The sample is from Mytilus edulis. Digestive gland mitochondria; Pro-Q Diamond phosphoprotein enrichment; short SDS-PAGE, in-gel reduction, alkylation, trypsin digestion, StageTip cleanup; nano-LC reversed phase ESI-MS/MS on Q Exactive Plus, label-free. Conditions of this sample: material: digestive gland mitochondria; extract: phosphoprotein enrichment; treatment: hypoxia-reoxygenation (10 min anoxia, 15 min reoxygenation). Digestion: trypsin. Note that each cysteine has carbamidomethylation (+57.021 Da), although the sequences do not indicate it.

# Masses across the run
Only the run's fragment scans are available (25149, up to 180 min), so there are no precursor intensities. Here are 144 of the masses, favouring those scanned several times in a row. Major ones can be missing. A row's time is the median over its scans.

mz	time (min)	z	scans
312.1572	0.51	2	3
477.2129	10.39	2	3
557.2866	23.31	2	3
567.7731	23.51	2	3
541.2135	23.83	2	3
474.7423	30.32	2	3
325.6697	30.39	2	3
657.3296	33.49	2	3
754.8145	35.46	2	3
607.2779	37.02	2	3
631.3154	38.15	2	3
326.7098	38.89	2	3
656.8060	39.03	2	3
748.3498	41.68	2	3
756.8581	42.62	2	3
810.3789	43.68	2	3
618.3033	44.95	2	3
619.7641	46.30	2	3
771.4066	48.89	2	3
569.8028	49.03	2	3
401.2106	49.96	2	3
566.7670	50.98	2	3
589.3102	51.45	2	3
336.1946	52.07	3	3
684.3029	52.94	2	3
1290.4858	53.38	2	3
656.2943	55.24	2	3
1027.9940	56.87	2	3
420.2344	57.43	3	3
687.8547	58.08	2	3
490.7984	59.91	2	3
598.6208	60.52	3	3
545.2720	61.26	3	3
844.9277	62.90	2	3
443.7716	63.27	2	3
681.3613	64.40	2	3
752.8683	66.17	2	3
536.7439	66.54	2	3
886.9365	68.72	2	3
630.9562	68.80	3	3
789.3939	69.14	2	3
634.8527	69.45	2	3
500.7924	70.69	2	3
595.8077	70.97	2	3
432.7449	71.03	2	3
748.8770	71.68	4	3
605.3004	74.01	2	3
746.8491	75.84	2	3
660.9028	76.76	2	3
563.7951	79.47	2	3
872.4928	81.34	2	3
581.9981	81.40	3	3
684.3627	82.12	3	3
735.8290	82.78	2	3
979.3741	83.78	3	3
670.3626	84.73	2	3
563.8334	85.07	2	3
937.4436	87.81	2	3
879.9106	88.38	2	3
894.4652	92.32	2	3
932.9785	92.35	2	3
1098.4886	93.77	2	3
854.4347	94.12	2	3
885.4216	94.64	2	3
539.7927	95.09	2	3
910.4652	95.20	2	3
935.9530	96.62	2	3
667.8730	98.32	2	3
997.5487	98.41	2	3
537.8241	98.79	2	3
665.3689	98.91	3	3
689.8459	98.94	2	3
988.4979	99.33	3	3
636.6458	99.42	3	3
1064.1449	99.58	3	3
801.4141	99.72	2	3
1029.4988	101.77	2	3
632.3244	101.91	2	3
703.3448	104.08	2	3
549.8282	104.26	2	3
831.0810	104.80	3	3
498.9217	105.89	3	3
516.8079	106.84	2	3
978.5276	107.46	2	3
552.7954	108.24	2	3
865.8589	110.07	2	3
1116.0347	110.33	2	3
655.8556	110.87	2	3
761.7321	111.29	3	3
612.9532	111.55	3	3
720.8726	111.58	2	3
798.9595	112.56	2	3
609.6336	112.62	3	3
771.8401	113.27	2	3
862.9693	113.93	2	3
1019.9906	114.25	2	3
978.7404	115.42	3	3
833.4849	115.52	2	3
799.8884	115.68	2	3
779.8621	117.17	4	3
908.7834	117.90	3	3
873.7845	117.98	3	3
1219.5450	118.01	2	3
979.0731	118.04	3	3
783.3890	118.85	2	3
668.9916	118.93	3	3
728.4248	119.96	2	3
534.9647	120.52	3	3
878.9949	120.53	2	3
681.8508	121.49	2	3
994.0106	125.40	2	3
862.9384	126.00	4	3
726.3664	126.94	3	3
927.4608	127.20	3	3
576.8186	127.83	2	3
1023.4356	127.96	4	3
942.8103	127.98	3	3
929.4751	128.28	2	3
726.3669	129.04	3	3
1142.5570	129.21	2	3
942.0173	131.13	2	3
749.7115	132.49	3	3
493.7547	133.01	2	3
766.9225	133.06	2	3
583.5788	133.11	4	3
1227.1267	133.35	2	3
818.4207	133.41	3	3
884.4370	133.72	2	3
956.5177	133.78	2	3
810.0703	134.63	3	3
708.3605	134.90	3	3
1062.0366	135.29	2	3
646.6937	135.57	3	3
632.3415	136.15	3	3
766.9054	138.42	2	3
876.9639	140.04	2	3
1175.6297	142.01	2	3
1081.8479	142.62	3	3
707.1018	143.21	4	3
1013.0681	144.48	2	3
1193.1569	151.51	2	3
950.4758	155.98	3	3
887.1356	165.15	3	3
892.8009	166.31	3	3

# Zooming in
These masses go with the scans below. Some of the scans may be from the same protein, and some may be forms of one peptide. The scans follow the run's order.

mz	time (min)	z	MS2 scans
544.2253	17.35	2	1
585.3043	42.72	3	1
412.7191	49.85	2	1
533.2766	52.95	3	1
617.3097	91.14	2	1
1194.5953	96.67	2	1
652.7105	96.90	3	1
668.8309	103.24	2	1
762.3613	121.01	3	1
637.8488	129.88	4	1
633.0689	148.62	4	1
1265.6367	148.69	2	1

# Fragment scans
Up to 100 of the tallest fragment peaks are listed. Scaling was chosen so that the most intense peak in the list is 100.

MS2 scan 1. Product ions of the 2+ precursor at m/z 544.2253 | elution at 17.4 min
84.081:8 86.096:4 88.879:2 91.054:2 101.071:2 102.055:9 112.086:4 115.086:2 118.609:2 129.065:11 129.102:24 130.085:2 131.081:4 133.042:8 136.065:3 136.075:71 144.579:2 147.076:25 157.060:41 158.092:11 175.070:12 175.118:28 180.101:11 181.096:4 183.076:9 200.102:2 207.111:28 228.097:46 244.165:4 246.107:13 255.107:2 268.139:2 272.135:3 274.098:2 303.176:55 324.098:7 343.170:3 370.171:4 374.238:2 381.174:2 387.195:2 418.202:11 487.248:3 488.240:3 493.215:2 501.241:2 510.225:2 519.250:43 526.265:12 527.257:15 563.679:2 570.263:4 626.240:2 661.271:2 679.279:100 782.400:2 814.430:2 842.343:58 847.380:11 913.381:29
Possible sequences:
  SSAYCTDGAR - 0.99
Source protein: oxoglutarate dehydrogenase (succinyl-transferring) (MEDL_47223, A0A8S3TLU8)
Assignments:
* 101.071 = int(GA-CO)
* 112.086 = imm R-NH3
* 129.065 = int(GA)
* 133.042 = imm C(cam)
* 136.075 = imm Y
* 147.076 = a2
* 157.060 = b2-H2O
* 158.092 = y1-NH3
* 175.070 = b2
* 175.118 = y1
* 228.097 = b3-H2O
* 246.107 = b3
* 303.176 = y3
* 324.098 = int(YC)
* 418.202 = y4
* 501.241 = y5-H2O
* 519.250 = y5
* 661.271 = y6-H2O
* 679.279 = y6
* 842.343 = y7
* 913.381 = y8

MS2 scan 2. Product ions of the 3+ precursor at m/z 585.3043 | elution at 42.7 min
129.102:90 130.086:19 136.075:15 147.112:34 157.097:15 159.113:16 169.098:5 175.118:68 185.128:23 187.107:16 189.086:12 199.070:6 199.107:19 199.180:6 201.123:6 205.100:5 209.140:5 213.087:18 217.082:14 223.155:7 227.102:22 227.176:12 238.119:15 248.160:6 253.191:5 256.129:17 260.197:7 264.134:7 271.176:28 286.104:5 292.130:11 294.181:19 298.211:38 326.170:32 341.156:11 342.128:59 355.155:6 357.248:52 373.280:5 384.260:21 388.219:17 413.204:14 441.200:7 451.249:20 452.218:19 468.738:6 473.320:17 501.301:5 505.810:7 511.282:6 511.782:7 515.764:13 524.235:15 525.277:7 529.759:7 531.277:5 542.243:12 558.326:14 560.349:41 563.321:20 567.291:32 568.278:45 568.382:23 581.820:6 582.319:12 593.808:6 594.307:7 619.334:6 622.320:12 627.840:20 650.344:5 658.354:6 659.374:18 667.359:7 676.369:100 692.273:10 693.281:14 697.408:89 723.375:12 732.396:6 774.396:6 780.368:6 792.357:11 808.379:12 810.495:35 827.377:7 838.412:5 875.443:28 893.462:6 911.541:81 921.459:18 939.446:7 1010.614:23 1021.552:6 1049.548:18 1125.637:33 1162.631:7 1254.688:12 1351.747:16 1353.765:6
Possible sequences:
  VSSEPEDVTIHSGLKR - 0.99
Source protein: oxoglutarate dehydrogenase (succinyl-transferring) (MEDL_47223, A0A8S3TLU8)
Assignments:
* 159.113 = a2
* 169.098 = b2-H2O
* 175.118 = y1
* 187.107 = b2
* 256.129 = b3-H2O
* 342.128 = int(PED)
* 441.200 = int(PEDV)
* 473.320 = y4
* 505.810 = y9++
* 542.243 = int(PEDVT)
* 560.349 = y5
* 563.321 = y10++
* 619.334 = y11-NH3++
* 627.840 = y11++
* 667.359 = y12-H2O++
* 676.369 = y12++
* 697.408 = y6
* 810.495 = y7
* 911.541 = y8
* 1010.614 = y9
* 1125.637 = y10
* 1254.688 = y11
* 1351.747 = y12
Probably mixed in: IKADRDNHVLHVTDTGIGM[Oxidation]TK (4+, m/z 585.05): y1 147.112, y2 248.160, y4 452.218, y6 622.320, y9 939.446, b9 1049.548, b10 1162.631

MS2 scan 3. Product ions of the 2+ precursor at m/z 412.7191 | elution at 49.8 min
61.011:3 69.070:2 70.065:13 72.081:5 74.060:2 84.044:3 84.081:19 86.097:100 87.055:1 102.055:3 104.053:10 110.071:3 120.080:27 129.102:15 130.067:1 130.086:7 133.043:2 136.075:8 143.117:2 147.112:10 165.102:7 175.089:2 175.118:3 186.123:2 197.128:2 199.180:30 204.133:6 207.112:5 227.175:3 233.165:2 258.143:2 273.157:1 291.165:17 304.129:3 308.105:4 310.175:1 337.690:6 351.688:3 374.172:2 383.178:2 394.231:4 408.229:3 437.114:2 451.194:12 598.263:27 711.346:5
Possible sequences:
  LIFCSGK - 0.80
  IIFCSGK - 0.15
Source protein: oxoglutarate dehydrogenase (succinyl-transferring) (MEDL_47223, A0A8S3TLU8)
Assignments, assuming the first:
* 84.081 = imm K-NH3
* 86.097 = imm L/I
* 120.080 = imm F
* 129.102 = y1-H2O
* 130.086 = y1-NH3
* 133.043 = imm C(cam)
* 147.112 = y1
* 186.123 = y2-H2O
* 199.180 = a2
* 204.133 = y2
* 227.175 = b2
* 273.157 = y3-H2O
* 291.165 = y3
* 308.105 = int(FC)
* 451.194 = y4
* 598.263 = y5
* 711.346 = y6

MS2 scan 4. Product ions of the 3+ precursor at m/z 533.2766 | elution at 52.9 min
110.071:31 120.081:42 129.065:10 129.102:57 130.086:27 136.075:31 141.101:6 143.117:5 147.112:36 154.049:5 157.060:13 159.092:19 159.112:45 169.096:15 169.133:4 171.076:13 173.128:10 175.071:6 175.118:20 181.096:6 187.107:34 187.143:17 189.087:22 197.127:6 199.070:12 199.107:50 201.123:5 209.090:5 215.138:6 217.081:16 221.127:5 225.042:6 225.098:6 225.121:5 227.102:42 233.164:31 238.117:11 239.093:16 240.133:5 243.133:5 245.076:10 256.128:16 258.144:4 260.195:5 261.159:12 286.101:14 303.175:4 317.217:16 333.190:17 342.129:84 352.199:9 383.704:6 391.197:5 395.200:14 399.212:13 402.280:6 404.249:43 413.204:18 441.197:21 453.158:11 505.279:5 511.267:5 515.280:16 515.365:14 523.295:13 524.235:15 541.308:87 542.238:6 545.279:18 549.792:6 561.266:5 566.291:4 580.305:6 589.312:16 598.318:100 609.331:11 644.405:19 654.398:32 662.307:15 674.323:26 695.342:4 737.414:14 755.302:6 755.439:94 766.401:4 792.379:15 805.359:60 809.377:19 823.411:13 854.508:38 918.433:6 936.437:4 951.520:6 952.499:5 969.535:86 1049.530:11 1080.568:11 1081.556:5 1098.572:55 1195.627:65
Relative to scan 2, the neutral mass is about 156.08 Da lighter. Shared peaks include scan 2's b2. Moved by the same mass, divided by the ion's charge: scan 2's y7 to 654.398 (y6 here), y10 to 969.535 (y9 here), y11++ to 549.792 (y10++ here), y12++ to 598.318 (y11++ here).
Possible sequences:
  VSSEPEDVTIHSGLK - 0.90
Source protein: oxoglutarate dehydrogenase (succinyl-transferring) (MEDL_47223, A0A8S3TLU8)
Assignments:
* 110.071 = imm H
* 129.102 = y1-H2O
* 130.086 = y1-NH3
* 147.112 = y1
* 157.060 = int(SS-H2O)
* 159.112 = y3++
* 169.096 = b2-H2O
* 173.128 = int(VT-CO)
* 175.071 = int(SS)
* 187.107 = b2
* 187.143 = int(TI-CO)
* 189.087 = int(SE-CO)
* 197.127 = int(TI-H2O)
* 199.070 = int(SE-H2O)
* 199.107 = int(EP-CO)
* 201.123 = int(VT)
* 209.090 = int(EP-H2O)
* 215.138 = int(TI)
* 217.081 = int(SE)
* 225.098 = int(HS)
* 227.102 = int(EP)
* 240.133 = int(SGL-H2O)
* 245.076 = int(ED)
* 256.128 = b3-H2O
* 258.144 = int(SGL)
* 260.195 = y2
* 317.217 = y3
* 342.129 = int(PED)
* 352.199 = int(TIH)
* 395.200 = int(IHSG)
* 404.249 = y4
* 441.197 = int(PEDV)
* 523.295 = y5-H2O
* 541.308 = y5
* 549.792 = y10++
* 589.312 = y11-H2O++
* 598.318 = y11++
* 654.398 = y6
* 755.439 = y7
* 854.508 = y8
* 951.520 = y9-H2O
* 952.499 = y9-NH3
* 969.535 = y9
* 1080.568 = y10-H2O
* 1081.556 = y10-NH3
* 1098.572 = y10
* 1195.627 = y11

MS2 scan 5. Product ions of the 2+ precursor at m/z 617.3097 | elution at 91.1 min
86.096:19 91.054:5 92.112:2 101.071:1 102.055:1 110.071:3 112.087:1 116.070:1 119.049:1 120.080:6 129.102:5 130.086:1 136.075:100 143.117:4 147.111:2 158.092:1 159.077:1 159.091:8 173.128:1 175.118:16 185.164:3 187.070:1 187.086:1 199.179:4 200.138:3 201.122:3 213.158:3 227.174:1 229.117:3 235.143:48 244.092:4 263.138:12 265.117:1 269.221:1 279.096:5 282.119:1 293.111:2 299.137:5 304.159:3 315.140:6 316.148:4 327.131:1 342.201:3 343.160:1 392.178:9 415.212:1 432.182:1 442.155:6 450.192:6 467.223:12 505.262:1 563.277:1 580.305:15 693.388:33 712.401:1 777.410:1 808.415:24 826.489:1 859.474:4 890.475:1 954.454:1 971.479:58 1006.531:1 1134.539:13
Possible sequences:
  VYYDLIYER - 0.99
Source protein: oxoglutarate dehydrogenase (succinyl-transferring) (MEDL_47223, A0A8S3TLU8)
Assignments:
* 86.096 = imm L/I
* 102.055 = imm E
* 112.087 = imm R-NH3
* 136.075 = imm Y
* 158.092 = y1-NH3
* 175.118 = y1
* 199.179 = int(LI-CO)
* 201.122 = int(DL-CO)
* 227.174 = int(LI)
* 229.117 = int(DL)
* 235.143 = a2
* 263.138 = b2
* 265.117 = int(YE-CO)
* 279.096 = int(YD)
* 293.111 = int(YE)
* 299.137 = int(YY-CO)
* 304.159 = y2
* 327.131 = int(YY)
* 342.201 = int(DLI)
* 392.178 = int(YDL)
* 442.155 = int(YYD)
* 450.192 = y3-NH3
* 467.223 = y3
* 505.262 = int(YDLI)
* 563.277 = y4-NH3
* 580.305 = y4
* 693.388 = y5
* 808.415 = y6
* 954.454 = y7-NH3
* 971.479 = y7
* 1134.539 = y8

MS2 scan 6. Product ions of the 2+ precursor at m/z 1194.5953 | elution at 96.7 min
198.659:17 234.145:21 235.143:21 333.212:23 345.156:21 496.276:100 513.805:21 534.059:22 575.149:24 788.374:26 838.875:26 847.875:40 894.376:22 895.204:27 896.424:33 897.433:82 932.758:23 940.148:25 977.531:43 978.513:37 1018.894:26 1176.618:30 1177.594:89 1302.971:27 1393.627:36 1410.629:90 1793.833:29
Possible sequences:
  MVNAPVFHVNADDPDAVVYVSK with an M+1 precursor - 0.55
Source protein: oxoglutarate dehydrogenase (succinyl-transferring) (MEDL_47223, A0A8S3TLU8), if the peptide is right
Assignments:
* 234.145 = y2
* 333.212 = y3
* 345.156 = b3
* 496.276 = y4
* 838.875 = b16-NH3++
* 977.531 = y9
* 1393.627 = b13-NH3
* 1410.629 = b13

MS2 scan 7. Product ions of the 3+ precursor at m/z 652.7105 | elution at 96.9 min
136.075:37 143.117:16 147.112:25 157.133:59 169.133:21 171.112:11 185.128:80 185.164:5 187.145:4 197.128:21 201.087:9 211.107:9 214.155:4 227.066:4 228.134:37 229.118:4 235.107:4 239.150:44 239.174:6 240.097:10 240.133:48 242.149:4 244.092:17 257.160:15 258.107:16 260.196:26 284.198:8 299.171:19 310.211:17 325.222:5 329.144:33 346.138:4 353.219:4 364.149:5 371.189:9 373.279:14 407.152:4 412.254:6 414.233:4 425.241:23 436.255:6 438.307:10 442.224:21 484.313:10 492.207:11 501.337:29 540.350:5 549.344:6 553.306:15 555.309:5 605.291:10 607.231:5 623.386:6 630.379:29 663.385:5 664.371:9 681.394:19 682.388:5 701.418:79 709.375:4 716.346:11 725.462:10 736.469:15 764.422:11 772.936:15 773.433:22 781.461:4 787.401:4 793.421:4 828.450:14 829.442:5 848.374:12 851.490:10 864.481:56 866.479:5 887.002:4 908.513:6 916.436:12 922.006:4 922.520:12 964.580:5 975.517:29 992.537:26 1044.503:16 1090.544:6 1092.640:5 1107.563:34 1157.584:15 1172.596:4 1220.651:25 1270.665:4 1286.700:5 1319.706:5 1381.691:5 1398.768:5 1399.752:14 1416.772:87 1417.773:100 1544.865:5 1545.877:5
Possible sequences:
  IAVQKPVLDQYAEQLIK - 0.99
Source protein: oxoglutarate dehydrogenase (succinyl-transferring) (MEDL_47223, A0A8S3TLU8)
Assignments:
* 136.075 = imm Y
* 143.117 = int(AV-CO)
* 147.112 = y1
* 157.133 = a2
* 169.133 = int(PV-CO)
* 171.112 = int(AV)
* 185.128 = b2
* 187.145 = y3++
* 197.128 = int(PV)
* 201.087 = int(AE)
* 214.155 = int(QL-CO)
* 228.134 = int(VQ)
* 229.118 = int(LD)
* 235.107 = int(YA)
* 240.097 = int(EQ-H2O)
* 242.149 = int(QL)
* 244.092 = int(DQ)
* 257.160 = int(QK)
* 258.107 = int(EQ)
* 260.196 = y2
* 284.198 = b3
* 299.171 = int(AVQ)
* 310.211 = int(PVL)
* 325.222 = int(KPV)
* 329.144 = int(AEQ)
* 346.138 = int(YAE-H2O)
* 364.149 = int(YAE)
* 371.189 = int(EQL)
* 373.279 = y3
* 407.152 = int(DQY)
* 412.254 = b4
* 425.241 = int(PVLD)
* 438.307 = int(KPVL)
* 484.313 = y4-NH3
* 492.207 = int(QYAE)
* 501.337 = y4
* 540.350 = b5
* 630.379 = y5
* 701.418 = y6
* 736.469 = b7
* 764.422 = y13-NH3++
* 772.936 = y13++
* 773.433 = y13++ isotope
* 828.450 = y14-NH3++
* 864.481 = y7
* 964.580 = b9
* 975.517 = y8-NH3
* 992.537 = y8
* 1090.544 = y9-NH3
* 1092.640 = b10
* 1107.563 = y9
* 1220.651 = y10
* 1319.706 = y11
* 1398.768 = y12-H2O
* 1399.752 = y12-NH3
* 1416.772 = y12
* 1417.773 = y12 isotope
* 1544.865 = y13
* 1545.877 = y13 isotope

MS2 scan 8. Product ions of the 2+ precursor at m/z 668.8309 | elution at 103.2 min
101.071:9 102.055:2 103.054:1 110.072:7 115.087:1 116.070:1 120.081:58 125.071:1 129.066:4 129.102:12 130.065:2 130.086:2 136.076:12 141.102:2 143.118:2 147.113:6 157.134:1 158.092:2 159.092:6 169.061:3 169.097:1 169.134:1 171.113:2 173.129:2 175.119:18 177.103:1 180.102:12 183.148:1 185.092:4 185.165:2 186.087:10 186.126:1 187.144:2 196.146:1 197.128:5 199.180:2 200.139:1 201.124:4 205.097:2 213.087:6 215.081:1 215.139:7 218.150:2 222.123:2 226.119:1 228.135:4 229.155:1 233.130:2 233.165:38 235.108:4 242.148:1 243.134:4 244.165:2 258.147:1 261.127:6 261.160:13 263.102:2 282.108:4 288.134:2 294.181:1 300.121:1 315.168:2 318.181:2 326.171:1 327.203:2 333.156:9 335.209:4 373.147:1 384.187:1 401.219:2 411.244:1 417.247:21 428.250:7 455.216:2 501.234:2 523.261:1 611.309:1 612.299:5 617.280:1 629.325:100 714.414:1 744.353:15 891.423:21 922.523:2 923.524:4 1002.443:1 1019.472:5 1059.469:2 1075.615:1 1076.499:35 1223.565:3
Possible sequences:
  LFGQFDPDLER - 0.99
Source protein: oxoglutarate dehydrogenase (succinyl-transferring) (MEDL_47223, A0A8S3TLU8)
Assignments:
* 101.071 = imm Q
* 102.055 = imm E
* 120.081 = imm F
* 158.092 = y1-NH3
* 175.119 = y1
* 177.103 = int(FG-CO)
* 185.092 = int(DP-CO)
* 186.087 = int(GQ)
* 205.097 = int(FG)
* 213.087 = int(DP)
* 215.139 = int(LE-CO)
* 233.165 = a2
* 235.108 = int(FD-CO)
* 243.134 = int(LE)
* 261.160 = b2
* 263.102 = int(FD)
* 315.168 = y5++
* 318.181 = b3
* 326.171 = int(PDL)
* 333.156 = int(FGQ)
* 417.247 = y3
* 455.216 = int(PDLE)
* 501.234 = y8-H2O++
* 611.309 = y5-H2O
* 629.325 = y5
* 744.353 = y6
* 891.423 = y7
* 1002.443 = y8-NH3
* 1019.472 = y8
* 1059.469 = y9-NH3
* 1076.499 = y9
* 1223.565 = y10

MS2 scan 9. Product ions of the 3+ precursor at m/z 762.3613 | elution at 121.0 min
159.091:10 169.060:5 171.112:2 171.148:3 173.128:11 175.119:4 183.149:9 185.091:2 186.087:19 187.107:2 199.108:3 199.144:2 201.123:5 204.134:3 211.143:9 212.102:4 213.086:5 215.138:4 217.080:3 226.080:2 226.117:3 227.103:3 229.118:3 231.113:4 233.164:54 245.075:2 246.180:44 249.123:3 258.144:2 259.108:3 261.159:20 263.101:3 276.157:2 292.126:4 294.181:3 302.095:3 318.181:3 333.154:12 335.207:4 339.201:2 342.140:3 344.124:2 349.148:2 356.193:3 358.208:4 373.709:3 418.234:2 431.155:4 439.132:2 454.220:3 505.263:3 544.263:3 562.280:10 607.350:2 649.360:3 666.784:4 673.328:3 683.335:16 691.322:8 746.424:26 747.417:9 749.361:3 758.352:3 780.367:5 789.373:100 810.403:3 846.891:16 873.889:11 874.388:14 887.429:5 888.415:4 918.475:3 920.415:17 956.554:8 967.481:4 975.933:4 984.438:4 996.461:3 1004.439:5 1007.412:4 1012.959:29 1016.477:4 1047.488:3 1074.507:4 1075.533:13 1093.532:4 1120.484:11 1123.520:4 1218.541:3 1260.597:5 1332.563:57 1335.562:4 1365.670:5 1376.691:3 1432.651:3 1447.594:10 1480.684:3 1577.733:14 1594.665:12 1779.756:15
Relative to scan 8, the neutral mass is about 948.41 Da heavier. Recurring here: that scan's b2 and b3. Shifted by that mass, divided by the ion's charge: scan 8's y1 to 1123.520 (y10 here), y3 to 1365.670 (y12 here), y5 to 1577.733 (y14 here), y5++ to 789.373 (y14++ here).
Possible sequences:
  LFGQFDPDLERFEEGSGDVK - 0.99
Source protein: oxoglutarate dehydrogenase (succinyl-transferring) (MEDL_47223, A0A8S3TLU8)
Assignments:
* 185.091 = int(DP-CO)
* 186.087 = int(GQ)
* 201.123 = int(DL-CO)
* 213.086 = int(DP)
* 229.118 = int(DL)
* 233.164 = a2
* 246.180 = y2
* 261.159 = b2
* 263.101 = int(FD)
* 318.181 = b3
* 333.154 = int(FGQ)
* 418.234 = y4
* 505.263 = y5
* 544.263 = y6-H2O
* 562.280 = y6
* 673.328 = y7-H2O
* 683.335 = y12++
* 691.322 = y7
* 780.367 = y14-H2O++
* 789.373 = y14++
* 846.891 = y15++
* 920.415 = b8
* 975.933 = y17-NH3++
* 984.438 = y17++
* 1004.439 = y18-NH3++
* 1012.959 = y18++
* 1016.477 = b9-NH3
* 1123.520 = y10
* 1365.670 = y12
* 1480.684 = y13
* 1577.733 = y14

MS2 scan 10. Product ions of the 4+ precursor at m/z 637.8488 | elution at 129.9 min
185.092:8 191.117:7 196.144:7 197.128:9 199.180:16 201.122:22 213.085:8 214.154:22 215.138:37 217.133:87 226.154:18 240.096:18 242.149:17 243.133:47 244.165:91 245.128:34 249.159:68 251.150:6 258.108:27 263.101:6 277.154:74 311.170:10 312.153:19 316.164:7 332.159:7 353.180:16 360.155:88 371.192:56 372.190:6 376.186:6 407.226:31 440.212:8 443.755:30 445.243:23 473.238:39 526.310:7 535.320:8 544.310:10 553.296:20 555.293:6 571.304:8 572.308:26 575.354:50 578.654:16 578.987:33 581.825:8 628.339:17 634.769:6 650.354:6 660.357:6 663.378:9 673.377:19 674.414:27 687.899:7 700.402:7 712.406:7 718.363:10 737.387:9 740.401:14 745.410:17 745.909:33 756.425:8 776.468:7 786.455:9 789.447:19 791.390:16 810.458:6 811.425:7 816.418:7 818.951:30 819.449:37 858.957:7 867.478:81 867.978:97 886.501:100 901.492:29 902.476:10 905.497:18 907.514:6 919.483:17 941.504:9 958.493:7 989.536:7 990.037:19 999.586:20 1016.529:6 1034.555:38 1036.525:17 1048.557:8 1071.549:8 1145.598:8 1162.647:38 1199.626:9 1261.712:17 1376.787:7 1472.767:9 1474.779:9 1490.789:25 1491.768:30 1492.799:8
Possible sequences:
  IEQISPFPFDLVKEEIQKYPK - 0.99
Source protein: oxoglutarate dehydrogenase (succinyl-transferring) (MEDL_47223, A0A8S3TLU8)
Assignments:
* 215.138 = a2
* 226.154 = y2-H2O
* 243.133 = b2
* 244.165 = y2
* 332.159 = int(SPF)
* 353.180 = b3-H2O
* 360.155 = int(PFD)
* 371.192 = b3
* 376.186 = int(FDL)
* 407.226 = y3
* 445.243 = int(ISPF)
* 473.238 = int(PFDL)
* 535.320 = y4
* 553.296 = b5-H2O
* 571.304 = b5
* 572.308 = int(PFDLV)
* 578.654 = y14+++
* 578.987 = y14+++ isotope
* 581.825 = y9++
* 650.354 = b6-H2O
* 663.378 = y5
* 687.899 = y11++
* 700.402 = int(PFDLVK)
* 745.410 = y12++
* 776.468 = y6
* 818.951 = y13++
* 819.449 = y13++ isotope
* 858.957 = y14-NH3++
* 867.478 = y14++
* 867.978 = y14++ isotope
* 905.497 = y7
* 989.536 = y16++
* 1016.529 = y8-H2O
* 1034.555 = y8
* 1145.598 = y9-NH3
* 1162.647 = y9
* 1261.712 = y10

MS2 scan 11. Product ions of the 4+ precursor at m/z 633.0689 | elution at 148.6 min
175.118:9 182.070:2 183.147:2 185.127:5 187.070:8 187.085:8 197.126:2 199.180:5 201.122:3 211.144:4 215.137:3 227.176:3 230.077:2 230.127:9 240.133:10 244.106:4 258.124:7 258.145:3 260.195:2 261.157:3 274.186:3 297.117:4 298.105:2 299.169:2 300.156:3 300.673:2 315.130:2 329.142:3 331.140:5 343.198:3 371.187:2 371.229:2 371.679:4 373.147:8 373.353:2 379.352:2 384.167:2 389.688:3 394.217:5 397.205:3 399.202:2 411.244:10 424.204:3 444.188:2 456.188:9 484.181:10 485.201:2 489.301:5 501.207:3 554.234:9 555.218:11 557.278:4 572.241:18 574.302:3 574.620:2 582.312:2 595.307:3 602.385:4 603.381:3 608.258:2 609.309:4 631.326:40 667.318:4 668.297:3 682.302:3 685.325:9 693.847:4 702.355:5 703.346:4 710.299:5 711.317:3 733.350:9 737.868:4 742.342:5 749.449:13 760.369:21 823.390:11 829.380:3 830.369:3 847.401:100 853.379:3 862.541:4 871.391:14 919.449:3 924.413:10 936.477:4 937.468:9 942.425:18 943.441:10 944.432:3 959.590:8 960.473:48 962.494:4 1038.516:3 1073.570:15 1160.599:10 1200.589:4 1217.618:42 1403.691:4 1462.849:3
Possible sequences:
  QADWALGEALAWGSLLSEGYHVR - 0.99
Source protein: oxoglutarate dehydrogenase (succinyl-transferring) (MEDL_47223, A0A8S3TLU8)
Assignments:
* 175.118 = y1
* 185.127 = int(AL)
* 187.070 = int(AD)
* 199.180 = int(LL-CO)
* 201.122 = int(SL)
* 227.176 = int(LL)
* 230.127 = int(WA-CO)
* 240.133 = int(GSL-H2O)
* 244.106 = int(WG)
* 258.124 = int(WA)
* 258.145 = int(GSL)
* 274.186 = y2
* 297.117 = b3-H2O
* 298.105 = b3-NH3
* 315.130 = b3
* 331.140 = int(WGS)
* 371.187 = int(ALGE)
* 371.229 = int(GSLL)
* 371.679 = y6-H2O++
* 373.147 = int(ADW)
* 394.217 = y3-NH3
* 411.244 = y3
* 424.204 = y7++
* 444.188 = int(ADWA)
* 484.181 = b4-NH3
* 501.207 = b4
* 554.234 = b5-H2O
* 555.218 = b5-NH3
* 557.278 = y4-NH3
* 572.241 = b5
* 574.302 = y4
* 609.309 = y11++
* 631.326 = y5
* 667.318 = b6-H2O
* 668.297 = b6-NH3
* 685.325 = b6
* 693.847 = y12-NH3++
* 702.355 = y12++
* 737.868 = y13++
* 742.342 = b7
* 760.369 = y6
* 829.380 = y7-H2O
* 830.369 = y7-NH3
* 847.401 = y7
* 853.379 = b8-H2O
* 871.391 = b8
* 924.413 = b9-H2O
* 942.425 = b9
* 960.473 = y8
* 1073.570 = y9
* 1160.599 = y10
* 1200.589 = y11-NH3
* 1217.618 = y11
* 1403.691 = y12
Probably mixed in: DNTIEHLLPLFLTQLK (3+, m/z 632.36): b2 230.077, y2 260.195, y4 489.301, y5 602.385, y6 749.449, b7 823.390, b8 936.477, y8 959.590

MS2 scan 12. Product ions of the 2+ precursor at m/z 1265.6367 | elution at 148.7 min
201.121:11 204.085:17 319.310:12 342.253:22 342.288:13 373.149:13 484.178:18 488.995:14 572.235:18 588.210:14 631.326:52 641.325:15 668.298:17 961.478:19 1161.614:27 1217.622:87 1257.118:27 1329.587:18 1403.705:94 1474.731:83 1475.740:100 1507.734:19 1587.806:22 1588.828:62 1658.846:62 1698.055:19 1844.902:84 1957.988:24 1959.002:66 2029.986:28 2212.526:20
Possible sequences:
  QADWALGEALAWGSLLSEGYHVR with an M+1 precursor - 0.90
Source protein: oxoglutarate dehydrogenase (succinyl-transferring) (MEDL_47223, A0A8S3TLU8)
Assignments:
* 201.121 = int(SL)
* 373.149 = int(ADW)
* 484.178 = b4-NH3
* 572.235 = b5
* 631.326 = y5
* 668.298 = b6-NH3
* 1217.622 = y11
* 1403.705 = y12
* 1474.731 = y13
* 1475.740 = y13 isotope
* 1587.806 = y14
* 1658.846 = y15
* 1844.902 = y17
* 1957.988 = y18
* 1959.002 = y18 isotope

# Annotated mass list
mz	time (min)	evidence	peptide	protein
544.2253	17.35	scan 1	SSAYCTDGAR	oxoglutarate dehydrogenase (succinyl-transferring) (A0A8S3TLU8)
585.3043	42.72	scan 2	VSSEPEDVTIHSGLKR	oxoglutarate dehydrogenase (succinyl-transferring) (A0A8S3TLU8)
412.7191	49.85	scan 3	LIFCSGK (I or L uncertain)	oxoglutarate dehydrogenase (succinyl-transferring) (A0A8S3TLU8)
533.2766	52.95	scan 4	VSSEPEDVTIHSGLK	oxoglutarate dehydrogenase (succinyl-transferring) (A0A8S3TLU8)
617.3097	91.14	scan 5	VYYDLIYER	oxoglutarate dehydrogenase (succinyl-transferring) (A0A8S3TLU8)
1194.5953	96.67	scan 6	MVNAPVFHVNADDPDAVVYVSK with an M+1 precursor (uncertain)	oxoglutarate dehydrogenase (succinyl-transferring) (A0A8S3TLU8), if the peptide is right
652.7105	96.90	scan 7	IAVQKPVLDQYAEQLIK	oxoglutarate dehydrogenase (succinyl-transferring) (A0A8S3TLU8)
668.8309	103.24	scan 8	LFGQFDPDLER	oxoglutarate dehydrogenase (succinyl-transferring) (A0A8S3TLU8)
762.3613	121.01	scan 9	LFGQFDPDLERFEEGSGDVK	oxoglutarate dehydrogenase (succinyl-transferring) (A0A8S3TLU8)
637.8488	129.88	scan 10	IEQISPFPFDLVKEEIQKYPK	oxoglutarate dehydrogenase (succinyl-transferring) (A0A8S3TLU8)
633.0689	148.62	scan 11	QADWALGEALAWGSLLSEGYHVR	oxoglutarate dehydrogenase (succinyl-transferring) (A0A8S3TLU8)
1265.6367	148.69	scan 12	QADWALGEALAWGSLLSEGYHVR with an M+1 precursor	oxoglutarate dehydrogenase (succinyl-transferring) (A0A8S3TLU8)

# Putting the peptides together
- Scans 1, 2, 3, 4, 5, 7, 8, 9, 10, 11 and 12: 10 peptides of oxoglutarate dehydrogenase (succinyl-transferring) (MEDL_47223, A0A8S3TLU8). These scans cover residues 83-102, 211-220, 284-300, 375-390, 403-425, 653-668 and 682-702 of its 774 residues. Scan 6 may belong here too.